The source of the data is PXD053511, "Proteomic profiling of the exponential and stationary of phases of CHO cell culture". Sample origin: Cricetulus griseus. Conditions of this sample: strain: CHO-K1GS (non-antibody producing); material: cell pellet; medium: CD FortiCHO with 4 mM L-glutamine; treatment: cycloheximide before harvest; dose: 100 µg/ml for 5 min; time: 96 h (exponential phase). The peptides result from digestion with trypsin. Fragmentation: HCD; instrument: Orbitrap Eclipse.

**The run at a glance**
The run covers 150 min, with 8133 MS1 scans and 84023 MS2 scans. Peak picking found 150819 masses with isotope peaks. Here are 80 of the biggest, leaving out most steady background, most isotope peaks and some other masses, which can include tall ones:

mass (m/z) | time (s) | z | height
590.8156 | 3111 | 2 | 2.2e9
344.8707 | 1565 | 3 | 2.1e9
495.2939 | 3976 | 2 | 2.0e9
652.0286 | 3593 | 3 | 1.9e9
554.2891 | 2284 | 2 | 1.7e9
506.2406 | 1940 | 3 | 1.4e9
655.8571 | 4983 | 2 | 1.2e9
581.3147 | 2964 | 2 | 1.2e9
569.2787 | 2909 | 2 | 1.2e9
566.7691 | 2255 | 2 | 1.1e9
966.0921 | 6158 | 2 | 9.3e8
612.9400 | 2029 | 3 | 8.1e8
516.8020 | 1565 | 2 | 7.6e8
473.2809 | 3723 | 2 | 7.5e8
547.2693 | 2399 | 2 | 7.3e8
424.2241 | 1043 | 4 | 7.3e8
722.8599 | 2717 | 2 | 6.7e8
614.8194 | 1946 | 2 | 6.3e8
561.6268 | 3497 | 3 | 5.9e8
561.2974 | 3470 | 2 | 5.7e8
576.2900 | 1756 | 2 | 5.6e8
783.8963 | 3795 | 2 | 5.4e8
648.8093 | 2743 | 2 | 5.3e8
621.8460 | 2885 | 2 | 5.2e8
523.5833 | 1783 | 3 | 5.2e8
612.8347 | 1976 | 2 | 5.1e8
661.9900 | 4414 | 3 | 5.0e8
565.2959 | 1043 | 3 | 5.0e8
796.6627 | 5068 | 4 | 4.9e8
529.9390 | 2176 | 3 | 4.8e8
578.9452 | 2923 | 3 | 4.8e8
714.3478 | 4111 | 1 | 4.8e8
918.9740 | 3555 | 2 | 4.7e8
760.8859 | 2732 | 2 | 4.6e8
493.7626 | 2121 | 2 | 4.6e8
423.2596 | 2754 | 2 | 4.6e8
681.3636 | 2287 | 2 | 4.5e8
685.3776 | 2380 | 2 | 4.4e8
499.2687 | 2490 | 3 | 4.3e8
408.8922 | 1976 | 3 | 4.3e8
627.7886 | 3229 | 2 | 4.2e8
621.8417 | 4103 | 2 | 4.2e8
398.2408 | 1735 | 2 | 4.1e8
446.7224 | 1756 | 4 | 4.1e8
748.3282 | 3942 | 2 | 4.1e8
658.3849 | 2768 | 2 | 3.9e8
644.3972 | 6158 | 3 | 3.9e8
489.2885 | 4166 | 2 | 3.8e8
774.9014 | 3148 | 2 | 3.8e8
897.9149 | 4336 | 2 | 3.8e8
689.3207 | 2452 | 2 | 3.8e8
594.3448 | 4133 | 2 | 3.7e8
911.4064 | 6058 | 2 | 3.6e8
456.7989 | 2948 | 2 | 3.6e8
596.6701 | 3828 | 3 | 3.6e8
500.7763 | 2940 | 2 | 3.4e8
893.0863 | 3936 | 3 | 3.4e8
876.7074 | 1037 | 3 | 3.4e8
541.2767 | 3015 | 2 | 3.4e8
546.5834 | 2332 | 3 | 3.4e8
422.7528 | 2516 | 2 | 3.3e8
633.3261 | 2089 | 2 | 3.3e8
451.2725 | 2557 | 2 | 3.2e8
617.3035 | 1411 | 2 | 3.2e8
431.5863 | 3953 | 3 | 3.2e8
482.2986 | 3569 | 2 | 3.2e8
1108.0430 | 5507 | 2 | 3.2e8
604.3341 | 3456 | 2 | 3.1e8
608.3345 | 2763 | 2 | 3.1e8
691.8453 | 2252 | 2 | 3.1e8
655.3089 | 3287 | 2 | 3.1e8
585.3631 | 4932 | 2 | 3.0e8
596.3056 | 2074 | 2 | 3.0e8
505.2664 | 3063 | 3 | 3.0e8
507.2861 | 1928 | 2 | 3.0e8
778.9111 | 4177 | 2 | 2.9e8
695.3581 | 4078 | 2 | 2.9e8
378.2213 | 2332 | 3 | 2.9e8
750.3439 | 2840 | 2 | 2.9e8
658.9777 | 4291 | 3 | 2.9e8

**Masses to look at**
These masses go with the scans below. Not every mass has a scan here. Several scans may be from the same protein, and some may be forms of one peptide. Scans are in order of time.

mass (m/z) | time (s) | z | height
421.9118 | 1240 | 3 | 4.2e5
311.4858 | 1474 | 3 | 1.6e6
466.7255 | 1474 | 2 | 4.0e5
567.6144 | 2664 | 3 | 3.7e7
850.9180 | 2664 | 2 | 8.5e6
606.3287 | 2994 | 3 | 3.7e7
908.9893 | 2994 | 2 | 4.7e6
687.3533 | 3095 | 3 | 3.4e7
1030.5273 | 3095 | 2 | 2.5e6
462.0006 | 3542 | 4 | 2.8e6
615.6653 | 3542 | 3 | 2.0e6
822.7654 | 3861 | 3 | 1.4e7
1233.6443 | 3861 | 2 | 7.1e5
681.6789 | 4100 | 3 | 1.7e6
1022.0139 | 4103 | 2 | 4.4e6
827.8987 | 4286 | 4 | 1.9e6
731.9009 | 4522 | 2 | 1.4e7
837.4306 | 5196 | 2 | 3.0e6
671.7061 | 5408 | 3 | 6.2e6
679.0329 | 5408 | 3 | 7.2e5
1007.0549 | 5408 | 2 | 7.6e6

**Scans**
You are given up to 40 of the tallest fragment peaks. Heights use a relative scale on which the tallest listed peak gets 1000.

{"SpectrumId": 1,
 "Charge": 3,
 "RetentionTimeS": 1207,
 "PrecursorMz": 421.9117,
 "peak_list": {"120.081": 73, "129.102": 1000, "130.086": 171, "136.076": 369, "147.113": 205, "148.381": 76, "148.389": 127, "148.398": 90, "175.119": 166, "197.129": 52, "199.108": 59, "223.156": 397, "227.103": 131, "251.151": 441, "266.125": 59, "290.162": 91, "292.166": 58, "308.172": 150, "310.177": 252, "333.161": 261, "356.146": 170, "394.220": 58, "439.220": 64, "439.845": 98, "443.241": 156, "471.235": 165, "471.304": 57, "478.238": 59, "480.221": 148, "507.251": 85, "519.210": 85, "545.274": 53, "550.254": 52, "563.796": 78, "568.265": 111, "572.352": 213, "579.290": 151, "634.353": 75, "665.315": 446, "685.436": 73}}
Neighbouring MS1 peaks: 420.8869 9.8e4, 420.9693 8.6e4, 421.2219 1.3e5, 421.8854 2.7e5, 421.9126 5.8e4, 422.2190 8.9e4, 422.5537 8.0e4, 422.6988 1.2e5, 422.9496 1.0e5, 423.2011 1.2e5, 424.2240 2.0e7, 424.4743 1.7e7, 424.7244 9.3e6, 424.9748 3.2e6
Ion assignments:
mz,ion
175.119,y1
471.304,y4
572.352,y5
685.436,y6
480.221,b4
579.290,b5
Ranking: {"HDVQVLTAKPR": "90%"}
Likely co-fragmented peptide: HLGYKPEEYK (3+), giving y1 147.113, b2 251.151, b3 308.172, y2 310.177, y3 439.220, b4 471.235, y4 568.265, y5 665.315

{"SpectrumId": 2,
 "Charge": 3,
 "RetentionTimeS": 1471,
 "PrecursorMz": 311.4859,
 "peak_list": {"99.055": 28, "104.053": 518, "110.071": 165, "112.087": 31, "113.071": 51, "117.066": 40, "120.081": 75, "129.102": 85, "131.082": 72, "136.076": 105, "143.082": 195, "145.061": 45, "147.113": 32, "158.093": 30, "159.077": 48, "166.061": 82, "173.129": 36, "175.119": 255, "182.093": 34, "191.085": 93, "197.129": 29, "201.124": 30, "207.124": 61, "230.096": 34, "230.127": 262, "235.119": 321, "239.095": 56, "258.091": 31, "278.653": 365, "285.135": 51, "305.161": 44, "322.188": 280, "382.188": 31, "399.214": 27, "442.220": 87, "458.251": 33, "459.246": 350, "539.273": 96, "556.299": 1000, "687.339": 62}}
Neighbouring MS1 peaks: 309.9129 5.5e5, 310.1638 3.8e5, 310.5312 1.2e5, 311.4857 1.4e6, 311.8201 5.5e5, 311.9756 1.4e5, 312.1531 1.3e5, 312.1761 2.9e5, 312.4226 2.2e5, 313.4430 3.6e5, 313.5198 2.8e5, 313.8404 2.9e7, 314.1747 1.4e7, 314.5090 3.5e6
Ion assignments:
mz,ion
175.119,y1
322.188,y2
459.246,y3
230.127,y3++
556.299,y4
278.653,y4++
687.339,y5
159.077,b2
158.093,y1-NH3
305.161,y2-NH3
442.220,y3-NH3
539.273,y4-NH3
131.082,a2
117.066,internal GS-CO
145.061,internal GS
207.124,internal PH-CO
235.119,internal PH
285.135,internal HF
382.188,internal PHF
104.053,immonium M
110.071,immonium H
112.087,immonium R-NH3
120.081,immonium F
Ranking: {"TGSMPHFR": "99%"}

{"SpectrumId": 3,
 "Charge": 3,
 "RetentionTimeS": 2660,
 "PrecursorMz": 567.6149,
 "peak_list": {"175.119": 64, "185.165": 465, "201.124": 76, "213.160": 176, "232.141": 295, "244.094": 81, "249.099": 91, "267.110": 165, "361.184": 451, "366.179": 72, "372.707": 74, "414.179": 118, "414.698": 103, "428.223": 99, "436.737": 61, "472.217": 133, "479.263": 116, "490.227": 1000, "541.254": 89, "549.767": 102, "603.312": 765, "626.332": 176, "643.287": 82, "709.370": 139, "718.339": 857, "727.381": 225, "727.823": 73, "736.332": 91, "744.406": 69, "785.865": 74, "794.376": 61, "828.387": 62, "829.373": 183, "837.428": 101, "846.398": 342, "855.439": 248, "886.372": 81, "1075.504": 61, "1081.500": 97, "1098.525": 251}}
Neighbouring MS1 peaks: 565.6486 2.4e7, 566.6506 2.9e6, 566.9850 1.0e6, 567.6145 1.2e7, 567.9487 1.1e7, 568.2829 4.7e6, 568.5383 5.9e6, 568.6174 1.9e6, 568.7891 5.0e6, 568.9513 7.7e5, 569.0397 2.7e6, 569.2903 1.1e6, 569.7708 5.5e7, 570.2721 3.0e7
Ion assignments:
mz,ion
175.119,y1
232.141,y2
361.184,y3
490.227,y4
603.312,y5
718.339,y6
846.398,y7
1075.504,y9
794.376,y13++
213.160,b2
479.263,b4
626.332,b5
727.381,b6
855.439,b7
428.223,b7++
1098.525,b9
549.767,b9++
472.217,y4-H2O
828.387,y7-H2O
829.373,y7-NH3
414.698,y7-H2O++
736.332,y12-NH3++
785.865,y13-NH3++
709.370,b6-H2O
837.428,b7-H2O
1081.500,b9-NH3
541.254,b9-NH3++
185.165,a2
244.094,internal QD
249.099,internal EH-H2O
267.110,internal EH
366.179,internal VEH
414.179,internal EHF
Ranking: {"LVEHFTQQDLEEGR": "99%"}

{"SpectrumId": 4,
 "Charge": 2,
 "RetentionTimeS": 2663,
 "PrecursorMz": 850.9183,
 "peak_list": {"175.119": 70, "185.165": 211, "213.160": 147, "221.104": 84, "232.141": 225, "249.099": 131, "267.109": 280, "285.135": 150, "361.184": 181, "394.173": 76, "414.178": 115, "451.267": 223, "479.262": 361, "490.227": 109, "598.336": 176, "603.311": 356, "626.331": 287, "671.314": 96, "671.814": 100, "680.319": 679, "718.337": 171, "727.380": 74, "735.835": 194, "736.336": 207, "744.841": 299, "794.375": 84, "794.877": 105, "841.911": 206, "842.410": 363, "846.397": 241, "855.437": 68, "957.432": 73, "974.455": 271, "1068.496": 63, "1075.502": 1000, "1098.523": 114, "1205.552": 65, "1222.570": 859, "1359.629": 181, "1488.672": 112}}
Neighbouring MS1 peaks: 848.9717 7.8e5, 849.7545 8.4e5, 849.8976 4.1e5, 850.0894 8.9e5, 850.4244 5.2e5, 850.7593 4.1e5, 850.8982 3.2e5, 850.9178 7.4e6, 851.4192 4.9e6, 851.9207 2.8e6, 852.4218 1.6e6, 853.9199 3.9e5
The same neutral mass as scan 3, at another charge and at about the same time. The peaks in common include that scan's y2, y3, y4, y5, y6, y7, y9 and y13++.
Ion assignments:
mz,ion
175.119,y1
232.141,y2
361.184,y3
490.227,y4
603.311,y5
718.337,y6
846.397,y7
974.455,y8
1075.502,y9
1222.570,y10
1359.629,y11
680.319,y11++
1488.672,y12
744.841,y12++
794.375,y13++
213.160,b2
479.262,b4
626.331,b5
727.380,b6
855.437,b7
1098.523,b9
957.432,y8-NH3
1205.552,y10-NH3
671.314,y11-H2O++
735.835,y12-H2O++
185.165,a2
451.267,a4
598.336,a5
841.911,parent-H2O++
842.410,parent-NH3++
249.099,internal EH-H2O
267.109,internal EH
285.135,internal HF
414.178,internal EHF
671.814,y11-H2O++ isotope
736.336,y12-H2O++ isotope
794.877,y13++ isotope
Ranking: {"LVEHFTQQDLEEGR": "99%"}

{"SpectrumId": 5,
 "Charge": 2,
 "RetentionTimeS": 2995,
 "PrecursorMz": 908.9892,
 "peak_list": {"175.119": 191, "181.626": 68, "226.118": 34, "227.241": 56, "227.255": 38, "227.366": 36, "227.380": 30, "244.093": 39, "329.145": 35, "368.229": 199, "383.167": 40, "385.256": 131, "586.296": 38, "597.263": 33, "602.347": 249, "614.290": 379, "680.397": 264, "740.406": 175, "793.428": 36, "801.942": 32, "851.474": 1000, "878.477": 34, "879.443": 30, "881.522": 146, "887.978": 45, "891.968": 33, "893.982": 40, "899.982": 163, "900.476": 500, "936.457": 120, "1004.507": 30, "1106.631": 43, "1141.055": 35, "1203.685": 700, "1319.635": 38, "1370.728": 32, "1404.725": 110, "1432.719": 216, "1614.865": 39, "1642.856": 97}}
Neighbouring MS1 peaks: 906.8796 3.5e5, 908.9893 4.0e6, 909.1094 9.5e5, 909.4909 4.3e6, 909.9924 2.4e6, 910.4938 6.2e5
Ion assignments:
mz,ion
175.119,y1
385.256,y3
881.522,y8
1106.631,y10
1203.685,y11
602.347,y11++
680.397,y12++
801.942,y14++
851.474,y15++
329.145,b3
614.290,b5
936.457,b8
1319.635,b12
1432.719,b13
1642.856,b15
368.229,y3-NH3
793.428,y14-NH3++
597.263,b5-NH3
586.296,a5
1404.725,a13
1614.865,a15
899.982,parent-H2O++
900.476,parent-NH3++
226.118,internal PQ
244.093,internal NE
Ranking: {"DVNERPPQPQASIPLR": "99%"}

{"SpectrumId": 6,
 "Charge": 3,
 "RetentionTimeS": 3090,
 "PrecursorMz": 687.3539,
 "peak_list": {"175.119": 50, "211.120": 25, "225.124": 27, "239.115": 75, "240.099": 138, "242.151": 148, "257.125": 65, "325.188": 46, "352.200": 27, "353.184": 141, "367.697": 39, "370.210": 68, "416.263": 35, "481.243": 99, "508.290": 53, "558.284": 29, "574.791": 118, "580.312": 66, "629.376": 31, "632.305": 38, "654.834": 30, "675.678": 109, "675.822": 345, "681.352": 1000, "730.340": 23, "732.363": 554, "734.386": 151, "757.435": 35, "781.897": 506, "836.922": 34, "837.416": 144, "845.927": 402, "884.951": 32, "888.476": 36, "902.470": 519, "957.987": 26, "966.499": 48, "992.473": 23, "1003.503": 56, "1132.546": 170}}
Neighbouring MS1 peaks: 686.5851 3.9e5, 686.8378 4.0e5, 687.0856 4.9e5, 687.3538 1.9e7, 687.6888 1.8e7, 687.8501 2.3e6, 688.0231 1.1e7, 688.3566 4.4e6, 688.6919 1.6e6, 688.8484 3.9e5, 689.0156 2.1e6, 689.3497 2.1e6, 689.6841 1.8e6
Ion assignments:
mz,ion
175.119,y1
508.290,y4
734.386,y6
367.697,y6++
992.473,y8
574.791,y9++
632.305,y10++
675.822,y11++
732.363,y12++
781.897,y13++
845.927,y14++
902.470,y15++
966.499,y16++
257.125,b2
370.210,b3
836.922,y14-H2O++
837.416,y14-NH3++
957.987,y16-NH3++
239.115,b2-H2O
240.099,b2-NH3
352.200,b3-H2O
353.184,b3-NH3
481.243,b4-NH3
580.312,b5-NH3
654.834,b11-H2O++
681.352,parent-H2O+++
242.151,internal QL
Ranking: {"QQLQVISDREEPEVAYR": "99%"}

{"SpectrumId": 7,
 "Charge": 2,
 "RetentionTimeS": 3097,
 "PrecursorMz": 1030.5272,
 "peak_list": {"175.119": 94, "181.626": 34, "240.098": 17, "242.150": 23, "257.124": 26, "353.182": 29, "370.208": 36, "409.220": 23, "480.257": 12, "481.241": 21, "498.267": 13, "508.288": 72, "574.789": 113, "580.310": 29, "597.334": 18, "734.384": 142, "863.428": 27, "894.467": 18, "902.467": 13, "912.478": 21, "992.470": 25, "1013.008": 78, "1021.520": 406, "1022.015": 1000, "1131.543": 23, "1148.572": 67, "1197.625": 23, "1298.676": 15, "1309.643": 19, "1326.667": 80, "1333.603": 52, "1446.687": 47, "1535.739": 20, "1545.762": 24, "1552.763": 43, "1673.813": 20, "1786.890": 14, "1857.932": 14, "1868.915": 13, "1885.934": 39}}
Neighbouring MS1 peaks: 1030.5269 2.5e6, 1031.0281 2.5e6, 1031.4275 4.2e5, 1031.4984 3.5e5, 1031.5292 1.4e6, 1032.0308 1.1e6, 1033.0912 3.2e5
The same neutral mass as scan 6, at another charge and at about the same time. Recurring here: that scan's b2, b3, y1, y4, y6, y8, y9++ and y15++.
Ion assignments:
mz,ion
175.119,y1
409.220,y3
508.288,y4
734.384,y6
863.428,y7
992.470,y8
1148.572,y9
574.789,y9++
902.467,y15++
257.124,b2
370.208,b3
498.267,b4
597.334,b5
912.478,b8
1197.625,b10
1326.667,b11
1552.763,b13
1885.934,b16
1131.543,y9-NH3
1333.603,y11-NH3
1446.687,y12-NH3
1545.762,y13-NH3
1673.813,y14-NH3
1786.890,y15-NH3
240.098,b2-NH3
353.182,b3-NH3
480.257,b4-H2O
481.241,b4-NH3
580.310,b5-NH3
894.467,b8-H2O
1309.643,b11-NH3
1535.739,b13-NH3
1868.915,b16-NH3
1298.676,a11
1857.932,a16
1021.520,parent-H2O++
1022.015,parent-NH3++
242.150,internal QL
Ranking: {"QQLQVISDREEPEVAYR": "99%"}

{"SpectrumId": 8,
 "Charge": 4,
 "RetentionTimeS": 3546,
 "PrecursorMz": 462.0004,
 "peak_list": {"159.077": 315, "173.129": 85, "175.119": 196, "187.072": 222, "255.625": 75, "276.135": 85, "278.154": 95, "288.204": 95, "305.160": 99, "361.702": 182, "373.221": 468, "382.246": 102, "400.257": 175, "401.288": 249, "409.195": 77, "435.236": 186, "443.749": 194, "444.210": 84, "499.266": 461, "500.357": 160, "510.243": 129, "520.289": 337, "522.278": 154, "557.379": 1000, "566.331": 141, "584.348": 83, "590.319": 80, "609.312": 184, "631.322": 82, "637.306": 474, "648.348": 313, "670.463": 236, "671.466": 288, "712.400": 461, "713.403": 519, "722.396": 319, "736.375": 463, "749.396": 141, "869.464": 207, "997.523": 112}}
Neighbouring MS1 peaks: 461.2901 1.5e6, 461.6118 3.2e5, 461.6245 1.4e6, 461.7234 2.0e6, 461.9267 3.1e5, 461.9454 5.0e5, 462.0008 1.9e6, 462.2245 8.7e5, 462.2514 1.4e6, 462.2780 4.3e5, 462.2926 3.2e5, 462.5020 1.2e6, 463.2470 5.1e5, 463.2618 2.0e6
Ion assignments:
mz,ion
175.119,y1
373.221,y3
520.289,y4
648.348,y5
749.396,y6
510.243,b4
255.625,b4++
609.312,b5
305.160,b5++
722.396,b6
361.702,b6++
869.464,b7
435.236,b7++
997.523,b8
499.266,b8++
631.322,y5-NH3
590.319,b10-H2O++
Ranking: {"TRHDVLFQVTQFPTR": "99%"}
Likely co-fragmented peptide: DAVDLMMK (2+), giving b2 187.072, y2 278.154, y3 409.195, y4 522.278, y5 637.306, y6 736.375

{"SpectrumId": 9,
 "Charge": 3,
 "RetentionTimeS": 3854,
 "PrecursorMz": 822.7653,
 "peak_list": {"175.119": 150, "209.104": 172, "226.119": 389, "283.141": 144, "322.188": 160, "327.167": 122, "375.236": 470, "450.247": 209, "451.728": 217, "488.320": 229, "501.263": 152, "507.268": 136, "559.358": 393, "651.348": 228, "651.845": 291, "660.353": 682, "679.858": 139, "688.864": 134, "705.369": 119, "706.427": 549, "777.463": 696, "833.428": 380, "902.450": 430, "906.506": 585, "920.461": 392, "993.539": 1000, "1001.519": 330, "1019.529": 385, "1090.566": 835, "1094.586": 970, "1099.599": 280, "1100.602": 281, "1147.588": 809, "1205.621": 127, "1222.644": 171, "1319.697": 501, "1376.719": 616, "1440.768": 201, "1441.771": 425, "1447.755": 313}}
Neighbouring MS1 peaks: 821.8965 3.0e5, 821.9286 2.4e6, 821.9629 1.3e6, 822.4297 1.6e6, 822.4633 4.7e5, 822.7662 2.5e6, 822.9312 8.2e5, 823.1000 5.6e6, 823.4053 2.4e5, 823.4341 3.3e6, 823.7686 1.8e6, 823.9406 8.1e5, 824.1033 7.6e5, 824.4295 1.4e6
Ion assignments:
mz,ion
175.119,y1
375.236,y3
488.320,y4
559.358,y5
706.427,y6
777.463,y7
906.506,y8
993.539,y9
1094.586,y10
1222.644,y11
1319.697,y12
660.353,y12++
1376.719,y13
688.864,y13++
1447.755,y14
209.104,b2
322.188,b3
450.247,b4
507.268,b5
705.369,b7
833.428,b9
920.461,b10
1019.529,b11
1090.566,b12
1147.588,b13
1205.621,y11-NH3
651.348,y12-H2O++
651.845,y12-NH3++
679.858,y13-H2O++
902.450,b10-H2O
451.728,b10-H2O++
1001.519,b11-H2O
501.263,b11-H2O++
226.119,internal PQ
283.141,internal QGP
327.167,internal PQT
Ranking: {"AHLQGPTGASVAGPQTSEAFAITVR": "99%"}

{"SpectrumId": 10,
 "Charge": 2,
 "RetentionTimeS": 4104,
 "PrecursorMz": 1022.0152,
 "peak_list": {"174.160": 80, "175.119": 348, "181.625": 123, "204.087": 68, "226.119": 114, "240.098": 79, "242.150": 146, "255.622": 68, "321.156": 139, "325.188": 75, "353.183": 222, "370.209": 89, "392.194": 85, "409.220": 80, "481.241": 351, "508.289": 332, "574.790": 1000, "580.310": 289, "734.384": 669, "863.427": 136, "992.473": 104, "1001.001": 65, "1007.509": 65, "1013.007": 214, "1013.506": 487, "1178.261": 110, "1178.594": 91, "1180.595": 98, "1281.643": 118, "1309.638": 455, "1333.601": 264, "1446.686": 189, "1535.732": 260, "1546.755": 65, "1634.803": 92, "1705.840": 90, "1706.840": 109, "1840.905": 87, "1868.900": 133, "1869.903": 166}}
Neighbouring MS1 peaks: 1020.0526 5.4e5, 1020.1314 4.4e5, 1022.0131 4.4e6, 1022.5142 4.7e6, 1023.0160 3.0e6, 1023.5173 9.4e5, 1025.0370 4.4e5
Compared with scan 7, the neutral mass is about 17.02 Da lighter. Recurring here: that scan's y1, y3, y4, y6, y7, y8 and y9++. Moved by the same mass: that scan's b2 to 240.098, b3 to 353.183, b4 to 481.241, b5 to 580.310, b10 to 1180.595.
Ion assignments:
mz,ion
175.119,y1
409.220,y3
508.289,y4
734.384,y6
863.427,y7
992.473,y8
574.790,y9++
240.098,b2
353.183,b3
481.241,b4
580.310,b5
1180.595,b10
1309.638,b11
1535.732,b13
1634.803,b14
1705.840,b15
1868.900,b16
321.156,y2-NH3
392.194,y3-NH3
1333.601,y11-NH3
1446.686,y12-NH3
325.188,a3
1281.643,a11
1840.905,a16
1013.007,parent-H2O++
1013.506,parent-NH3++
242.150,internal QL
370.209,internal QLQ
1706.840,b15 isotope
1869.903,b16 isotope
Ranking: {"[Gln->pyro-Glu]-QQLQVISDREEPEVAYR": "99%"}

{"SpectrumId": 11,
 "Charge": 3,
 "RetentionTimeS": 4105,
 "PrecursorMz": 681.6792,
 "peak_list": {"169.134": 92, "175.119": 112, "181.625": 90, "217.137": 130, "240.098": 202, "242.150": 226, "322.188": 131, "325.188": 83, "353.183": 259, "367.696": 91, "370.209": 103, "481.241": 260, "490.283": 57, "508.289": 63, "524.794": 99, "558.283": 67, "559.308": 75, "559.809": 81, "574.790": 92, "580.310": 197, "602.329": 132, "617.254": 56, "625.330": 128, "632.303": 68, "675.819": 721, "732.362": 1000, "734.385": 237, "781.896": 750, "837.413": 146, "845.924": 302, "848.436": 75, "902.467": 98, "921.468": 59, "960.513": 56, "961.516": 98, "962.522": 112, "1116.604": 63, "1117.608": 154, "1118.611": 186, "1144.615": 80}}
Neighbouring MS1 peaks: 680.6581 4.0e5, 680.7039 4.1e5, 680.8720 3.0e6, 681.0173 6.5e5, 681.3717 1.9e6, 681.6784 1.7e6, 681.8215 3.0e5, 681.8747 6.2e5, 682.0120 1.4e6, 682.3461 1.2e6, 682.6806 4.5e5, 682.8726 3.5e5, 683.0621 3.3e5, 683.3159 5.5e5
Same neutral mass as scan 10, at another charge and at about the same time. Shared peaks include scan 10's b2, b3, b4, b5, y1, y4, y6 and y9++.
Ion assignments:
mz,ion
175.119,y1
508.289,y4
734.385,y6
367.696,y6++
574.790,y9++
632.303,y10++
675.819,y11++
732.362,y12++
781.896,y13++
845.924,y14++
902.467,y15++
240.098,b2
353.183,b3
481.241,b4
580.310,b5
837.413,y14-NH3++
325.188,a3
242.150,internal QL
370.209,internal QLQ
Ranking: {"[Gln->pyro-Glu]-QQLQVISDREEPEVAYR": "99%"}

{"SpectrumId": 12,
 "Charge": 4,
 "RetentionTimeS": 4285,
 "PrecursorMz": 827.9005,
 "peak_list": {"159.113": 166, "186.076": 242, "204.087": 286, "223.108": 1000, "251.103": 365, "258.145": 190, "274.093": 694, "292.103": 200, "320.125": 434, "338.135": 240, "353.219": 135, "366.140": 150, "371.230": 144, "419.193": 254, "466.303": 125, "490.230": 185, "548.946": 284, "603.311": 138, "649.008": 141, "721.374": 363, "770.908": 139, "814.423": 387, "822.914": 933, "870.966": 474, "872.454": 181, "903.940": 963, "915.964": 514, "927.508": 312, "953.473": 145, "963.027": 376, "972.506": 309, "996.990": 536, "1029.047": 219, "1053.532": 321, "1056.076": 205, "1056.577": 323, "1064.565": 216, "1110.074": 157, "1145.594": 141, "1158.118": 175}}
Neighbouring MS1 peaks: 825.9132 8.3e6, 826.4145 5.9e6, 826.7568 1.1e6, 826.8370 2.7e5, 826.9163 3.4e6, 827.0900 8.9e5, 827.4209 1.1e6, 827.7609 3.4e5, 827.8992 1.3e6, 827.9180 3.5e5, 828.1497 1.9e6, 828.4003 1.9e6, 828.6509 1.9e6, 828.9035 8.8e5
Ion assignments: -
Ranking: no peptide assigned

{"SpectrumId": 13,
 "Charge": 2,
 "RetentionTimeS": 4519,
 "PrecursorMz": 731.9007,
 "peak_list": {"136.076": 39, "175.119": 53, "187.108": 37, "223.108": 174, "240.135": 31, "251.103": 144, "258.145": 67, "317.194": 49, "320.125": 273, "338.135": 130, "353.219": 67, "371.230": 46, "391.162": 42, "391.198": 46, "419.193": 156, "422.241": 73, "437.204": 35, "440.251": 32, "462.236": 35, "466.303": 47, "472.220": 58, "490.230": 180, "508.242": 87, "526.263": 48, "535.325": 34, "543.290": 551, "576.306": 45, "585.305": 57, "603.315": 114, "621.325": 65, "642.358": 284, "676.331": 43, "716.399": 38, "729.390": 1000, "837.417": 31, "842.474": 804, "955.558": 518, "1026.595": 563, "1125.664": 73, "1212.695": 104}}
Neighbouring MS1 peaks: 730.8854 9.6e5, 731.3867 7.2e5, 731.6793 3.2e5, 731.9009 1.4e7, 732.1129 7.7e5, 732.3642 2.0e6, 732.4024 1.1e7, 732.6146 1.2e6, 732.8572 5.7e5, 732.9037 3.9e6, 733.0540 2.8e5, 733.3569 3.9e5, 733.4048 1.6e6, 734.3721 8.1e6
Ion assignments:
mz,ion
175.119,y1
317.194,y3
543.290,y5
642.358,y6
729.390,y7
842.474,y8
955.558,y9
1026.595,y10
1125.664,y11
1212.695,y12
251.103,b2
338.135,b3
437.204,b4
508.242,b5
621.325,b6
526.263,y5-NH3
320.125,b3-H2O
419.193,b4-H2O
490.230,b5-H2O
603.315,b6-H2O
716.399,b7-H2O
223.108,a2
187.108,internal SV
240.135,internal SVA-H2O
258.145,internal SVA
371.230,internal SVAL
136.076,immonium Y
Ranking: {"SYSVALLSVPEAAR": "99%"}

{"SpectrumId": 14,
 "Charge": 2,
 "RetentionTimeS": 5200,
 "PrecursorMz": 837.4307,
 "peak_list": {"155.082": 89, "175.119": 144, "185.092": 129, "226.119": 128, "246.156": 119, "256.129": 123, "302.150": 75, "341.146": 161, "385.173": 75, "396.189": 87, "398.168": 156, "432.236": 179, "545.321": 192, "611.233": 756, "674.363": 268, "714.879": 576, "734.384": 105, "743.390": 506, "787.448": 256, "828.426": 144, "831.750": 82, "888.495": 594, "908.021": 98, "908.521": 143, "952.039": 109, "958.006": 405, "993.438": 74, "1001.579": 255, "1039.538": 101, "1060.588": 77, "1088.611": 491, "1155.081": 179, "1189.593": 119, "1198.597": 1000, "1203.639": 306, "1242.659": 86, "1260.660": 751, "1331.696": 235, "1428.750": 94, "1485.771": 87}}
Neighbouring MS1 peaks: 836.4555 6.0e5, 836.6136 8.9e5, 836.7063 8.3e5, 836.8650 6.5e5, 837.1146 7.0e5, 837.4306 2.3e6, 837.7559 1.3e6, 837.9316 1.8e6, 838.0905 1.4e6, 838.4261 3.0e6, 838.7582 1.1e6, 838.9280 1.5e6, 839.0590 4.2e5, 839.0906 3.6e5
Ion assignments:
mz,ion
175.119,y1
246.156,y2
432.236,y3
545.321,y4
674.363,y5
787.448,y6
888.495,y7
1001.579,y8
1088.611,y9
1203.639,y10
1260.660,y11
1331.696,y12
1428.750,y13
714.879,y13++
1485.771,y14
743.390,y14++
1242.659,y11-H2O
734.384,y14-H2O++
396.189,b5-H2O
828.426,parent-H2O++
155.082,internal GP
226.119,internal GPA
256.129,internal TGP
341.146,internal PAGD
Ranking: {"STGPAGDSLTLELWAR": "99%"}

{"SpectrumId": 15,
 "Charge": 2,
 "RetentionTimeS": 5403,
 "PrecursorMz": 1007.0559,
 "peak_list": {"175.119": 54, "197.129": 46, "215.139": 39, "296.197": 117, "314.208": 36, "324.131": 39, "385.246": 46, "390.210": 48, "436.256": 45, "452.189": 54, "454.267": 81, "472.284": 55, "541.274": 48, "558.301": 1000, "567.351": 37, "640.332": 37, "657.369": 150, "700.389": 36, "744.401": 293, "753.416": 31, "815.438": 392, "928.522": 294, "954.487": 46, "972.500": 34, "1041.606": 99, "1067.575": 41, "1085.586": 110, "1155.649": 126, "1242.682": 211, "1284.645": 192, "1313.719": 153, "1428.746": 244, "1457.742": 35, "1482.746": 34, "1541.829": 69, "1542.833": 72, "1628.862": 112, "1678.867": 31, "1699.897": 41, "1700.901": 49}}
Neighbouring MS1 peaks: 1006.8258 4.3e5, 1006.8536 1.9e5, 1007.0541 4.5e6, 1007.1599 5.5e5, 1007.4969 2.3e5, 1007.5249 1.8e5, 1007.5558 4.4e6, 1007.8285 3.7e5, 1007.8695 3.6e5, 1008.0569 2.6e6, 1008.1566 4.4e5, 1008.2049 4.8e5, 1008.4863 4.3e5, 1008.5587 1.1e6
Ion assignments:
mz,ion
175.119,y1
390.210,y3
558.301,y5
657.369,y6
744.401,y7
815.438,y8
928.522,y9
1041.606,y10
1155.649,y11
1242.682,y12
1313.719,y13
1428.746,y14
1541.829,y15
1628.862,y16
1699.897,y17
215.139,b2
314.208,b3
385.246,b4
700.389,b7
972.500,b10
1085.586,b11
541.274,y5-NH3
197.129,b2-H2O
296.197,b3-H2O
454.267,b5-H2O
567.351,b6-H2O
753.416,b8-H2O
954.487,b10-H2O
1067.575,b11-H2O
1542.833,y15 isotope
1700.901,y17 isotope
Ranking: {"ITVASLDASNLLASVPASQR": "99%"}

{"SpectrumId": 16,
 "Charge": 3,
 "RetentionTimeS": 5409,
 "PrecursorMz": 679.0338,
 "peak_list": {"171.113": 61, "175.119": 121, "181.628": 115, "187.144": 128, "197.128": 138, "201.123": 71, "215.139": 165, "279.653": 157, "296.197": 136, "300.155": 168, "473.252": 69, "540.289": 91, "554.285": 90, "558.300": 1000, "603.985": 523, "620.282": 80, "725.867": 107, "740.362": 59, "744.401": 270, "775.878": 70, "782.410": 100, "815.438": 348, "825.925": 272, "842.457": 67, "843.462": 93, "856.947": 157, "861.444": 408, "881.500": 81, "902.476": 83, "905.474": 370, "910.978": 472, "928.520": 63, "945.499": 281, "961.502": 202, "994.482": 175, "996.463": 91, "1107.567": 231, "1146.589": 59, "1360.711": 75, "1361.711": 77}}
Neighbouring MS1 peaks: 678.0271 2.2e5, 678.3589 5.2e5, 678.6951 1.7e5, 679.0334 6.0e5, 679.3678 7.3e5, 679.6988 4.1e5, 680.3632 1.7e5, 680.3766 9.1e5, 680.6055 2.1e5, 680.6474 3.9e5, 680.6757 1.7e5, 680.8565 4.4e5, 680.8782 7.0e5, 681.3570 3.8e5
Compared with scan 15, this peptide measures about 21.98 Da heavier. Shared peaks include scan 15's b2, y1, y5, y7, y8 and y9. Moved by the same mass: scan 15's b10 to 994.482, b11 to 1107.567.
Ion assignments:
mz,ion
175.119,y1
558.300,y5
279.653,y5++
744.401,y7
815.438,y8
928.520,y9
725.867,y14++
782.410,y15++
825.925,y16++
861.444,y17++
910.978,y18++
961.502,y19++
215.139,b2
994.482,b10
1107.567,b11
540.289,y5-H2O
197.128,b2-H2O
296.197,b3-H2O
1360.711,b14-H2O
187.144,a2
171.113,internal VA
201.123,internal TV
1361.711,b14-H2O isotope
Ranking: {"ITVASLDASNLLASVPASQR with a sodium ion in place of a proton (+21.982 Da); the site is not settled": "90%"}

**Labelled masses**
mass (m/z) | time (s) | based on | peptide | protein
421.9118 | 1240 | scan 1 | HDVQVLTAKPR | Cspg4
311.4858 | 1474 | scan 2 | TGSMPHFR | Cspg4
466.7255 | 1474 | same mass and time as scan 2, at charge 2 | TGSMPHFR | Cspg4
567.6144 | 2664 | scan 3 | LVEHFTQQDLEEGR | Cspg4
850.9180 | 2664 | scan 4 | LVEHFTQQDLEEGR | Cspg4
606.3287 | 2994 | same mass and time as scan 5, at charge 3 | DVNERPPQPQASIPLR | Cspg4
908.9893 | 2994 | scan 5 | DVNERPPQPQASIPLR | Cspg4
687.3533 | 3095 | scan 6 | QQLQVISDREEPEVAYR | Cspg4
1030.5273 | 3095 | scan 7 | QQLQVISDREEPEVAYR | Cspg4
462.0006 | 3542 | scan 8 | TRHDVLFQVTQFPTR | Cspg4
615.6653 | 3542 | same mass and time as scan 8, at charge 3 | TRHDVLFQVTQFPTR | Cspg4
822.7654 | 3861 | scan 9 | AHLQGPTGASVAGPQTSEAFAITVR | Cspg4
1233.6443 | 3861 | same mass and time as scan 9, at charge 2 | AHLQGPTGASVAGPQTSEAFAITVR | Cspg4
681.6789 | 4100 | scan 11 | [Gln->pyro-Glu]-QQLQVISDREEPEVAYR | Cspg4
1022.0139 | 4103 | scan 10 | [Gln->pyro-Glu]-QQLQVISDREEPEVAYR | Cspg4
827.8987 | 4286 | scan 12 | unknown | -
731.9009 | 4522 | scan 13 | SYSVALLSVPEAAR | Cspg4
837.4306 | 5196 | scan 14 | STGPAGDSLTLELWAR | Cspg4
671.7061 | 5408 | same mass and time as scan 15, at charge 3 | ITVASLDASNLLASVPASQR | Cspg4
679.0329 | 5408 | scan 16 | ITVASLDASNLLASVPASQR, carrying a sodium ion in place of a proton (+21.982 Da) at an undetermined site | Cspg4
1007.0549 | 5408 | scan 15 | ITVASLDASNLLASVPASQR | Cspg4

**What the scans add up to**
- Scans 1, 2, 3, 4, 5, 6, 7, 8, 9, 10, 11, 13, 14, 15 and 16: 10 peptides of Chondroitin sulfate proteoglycan 4 (Cspg4, A0A9J7JMH9). These scans cover residues 1724-1758, 1803-1843, 1965-1981, 2078-2085, 2110-2123, 2135-2150, 2171-2184 and 2256-2266 of its 2323 residues.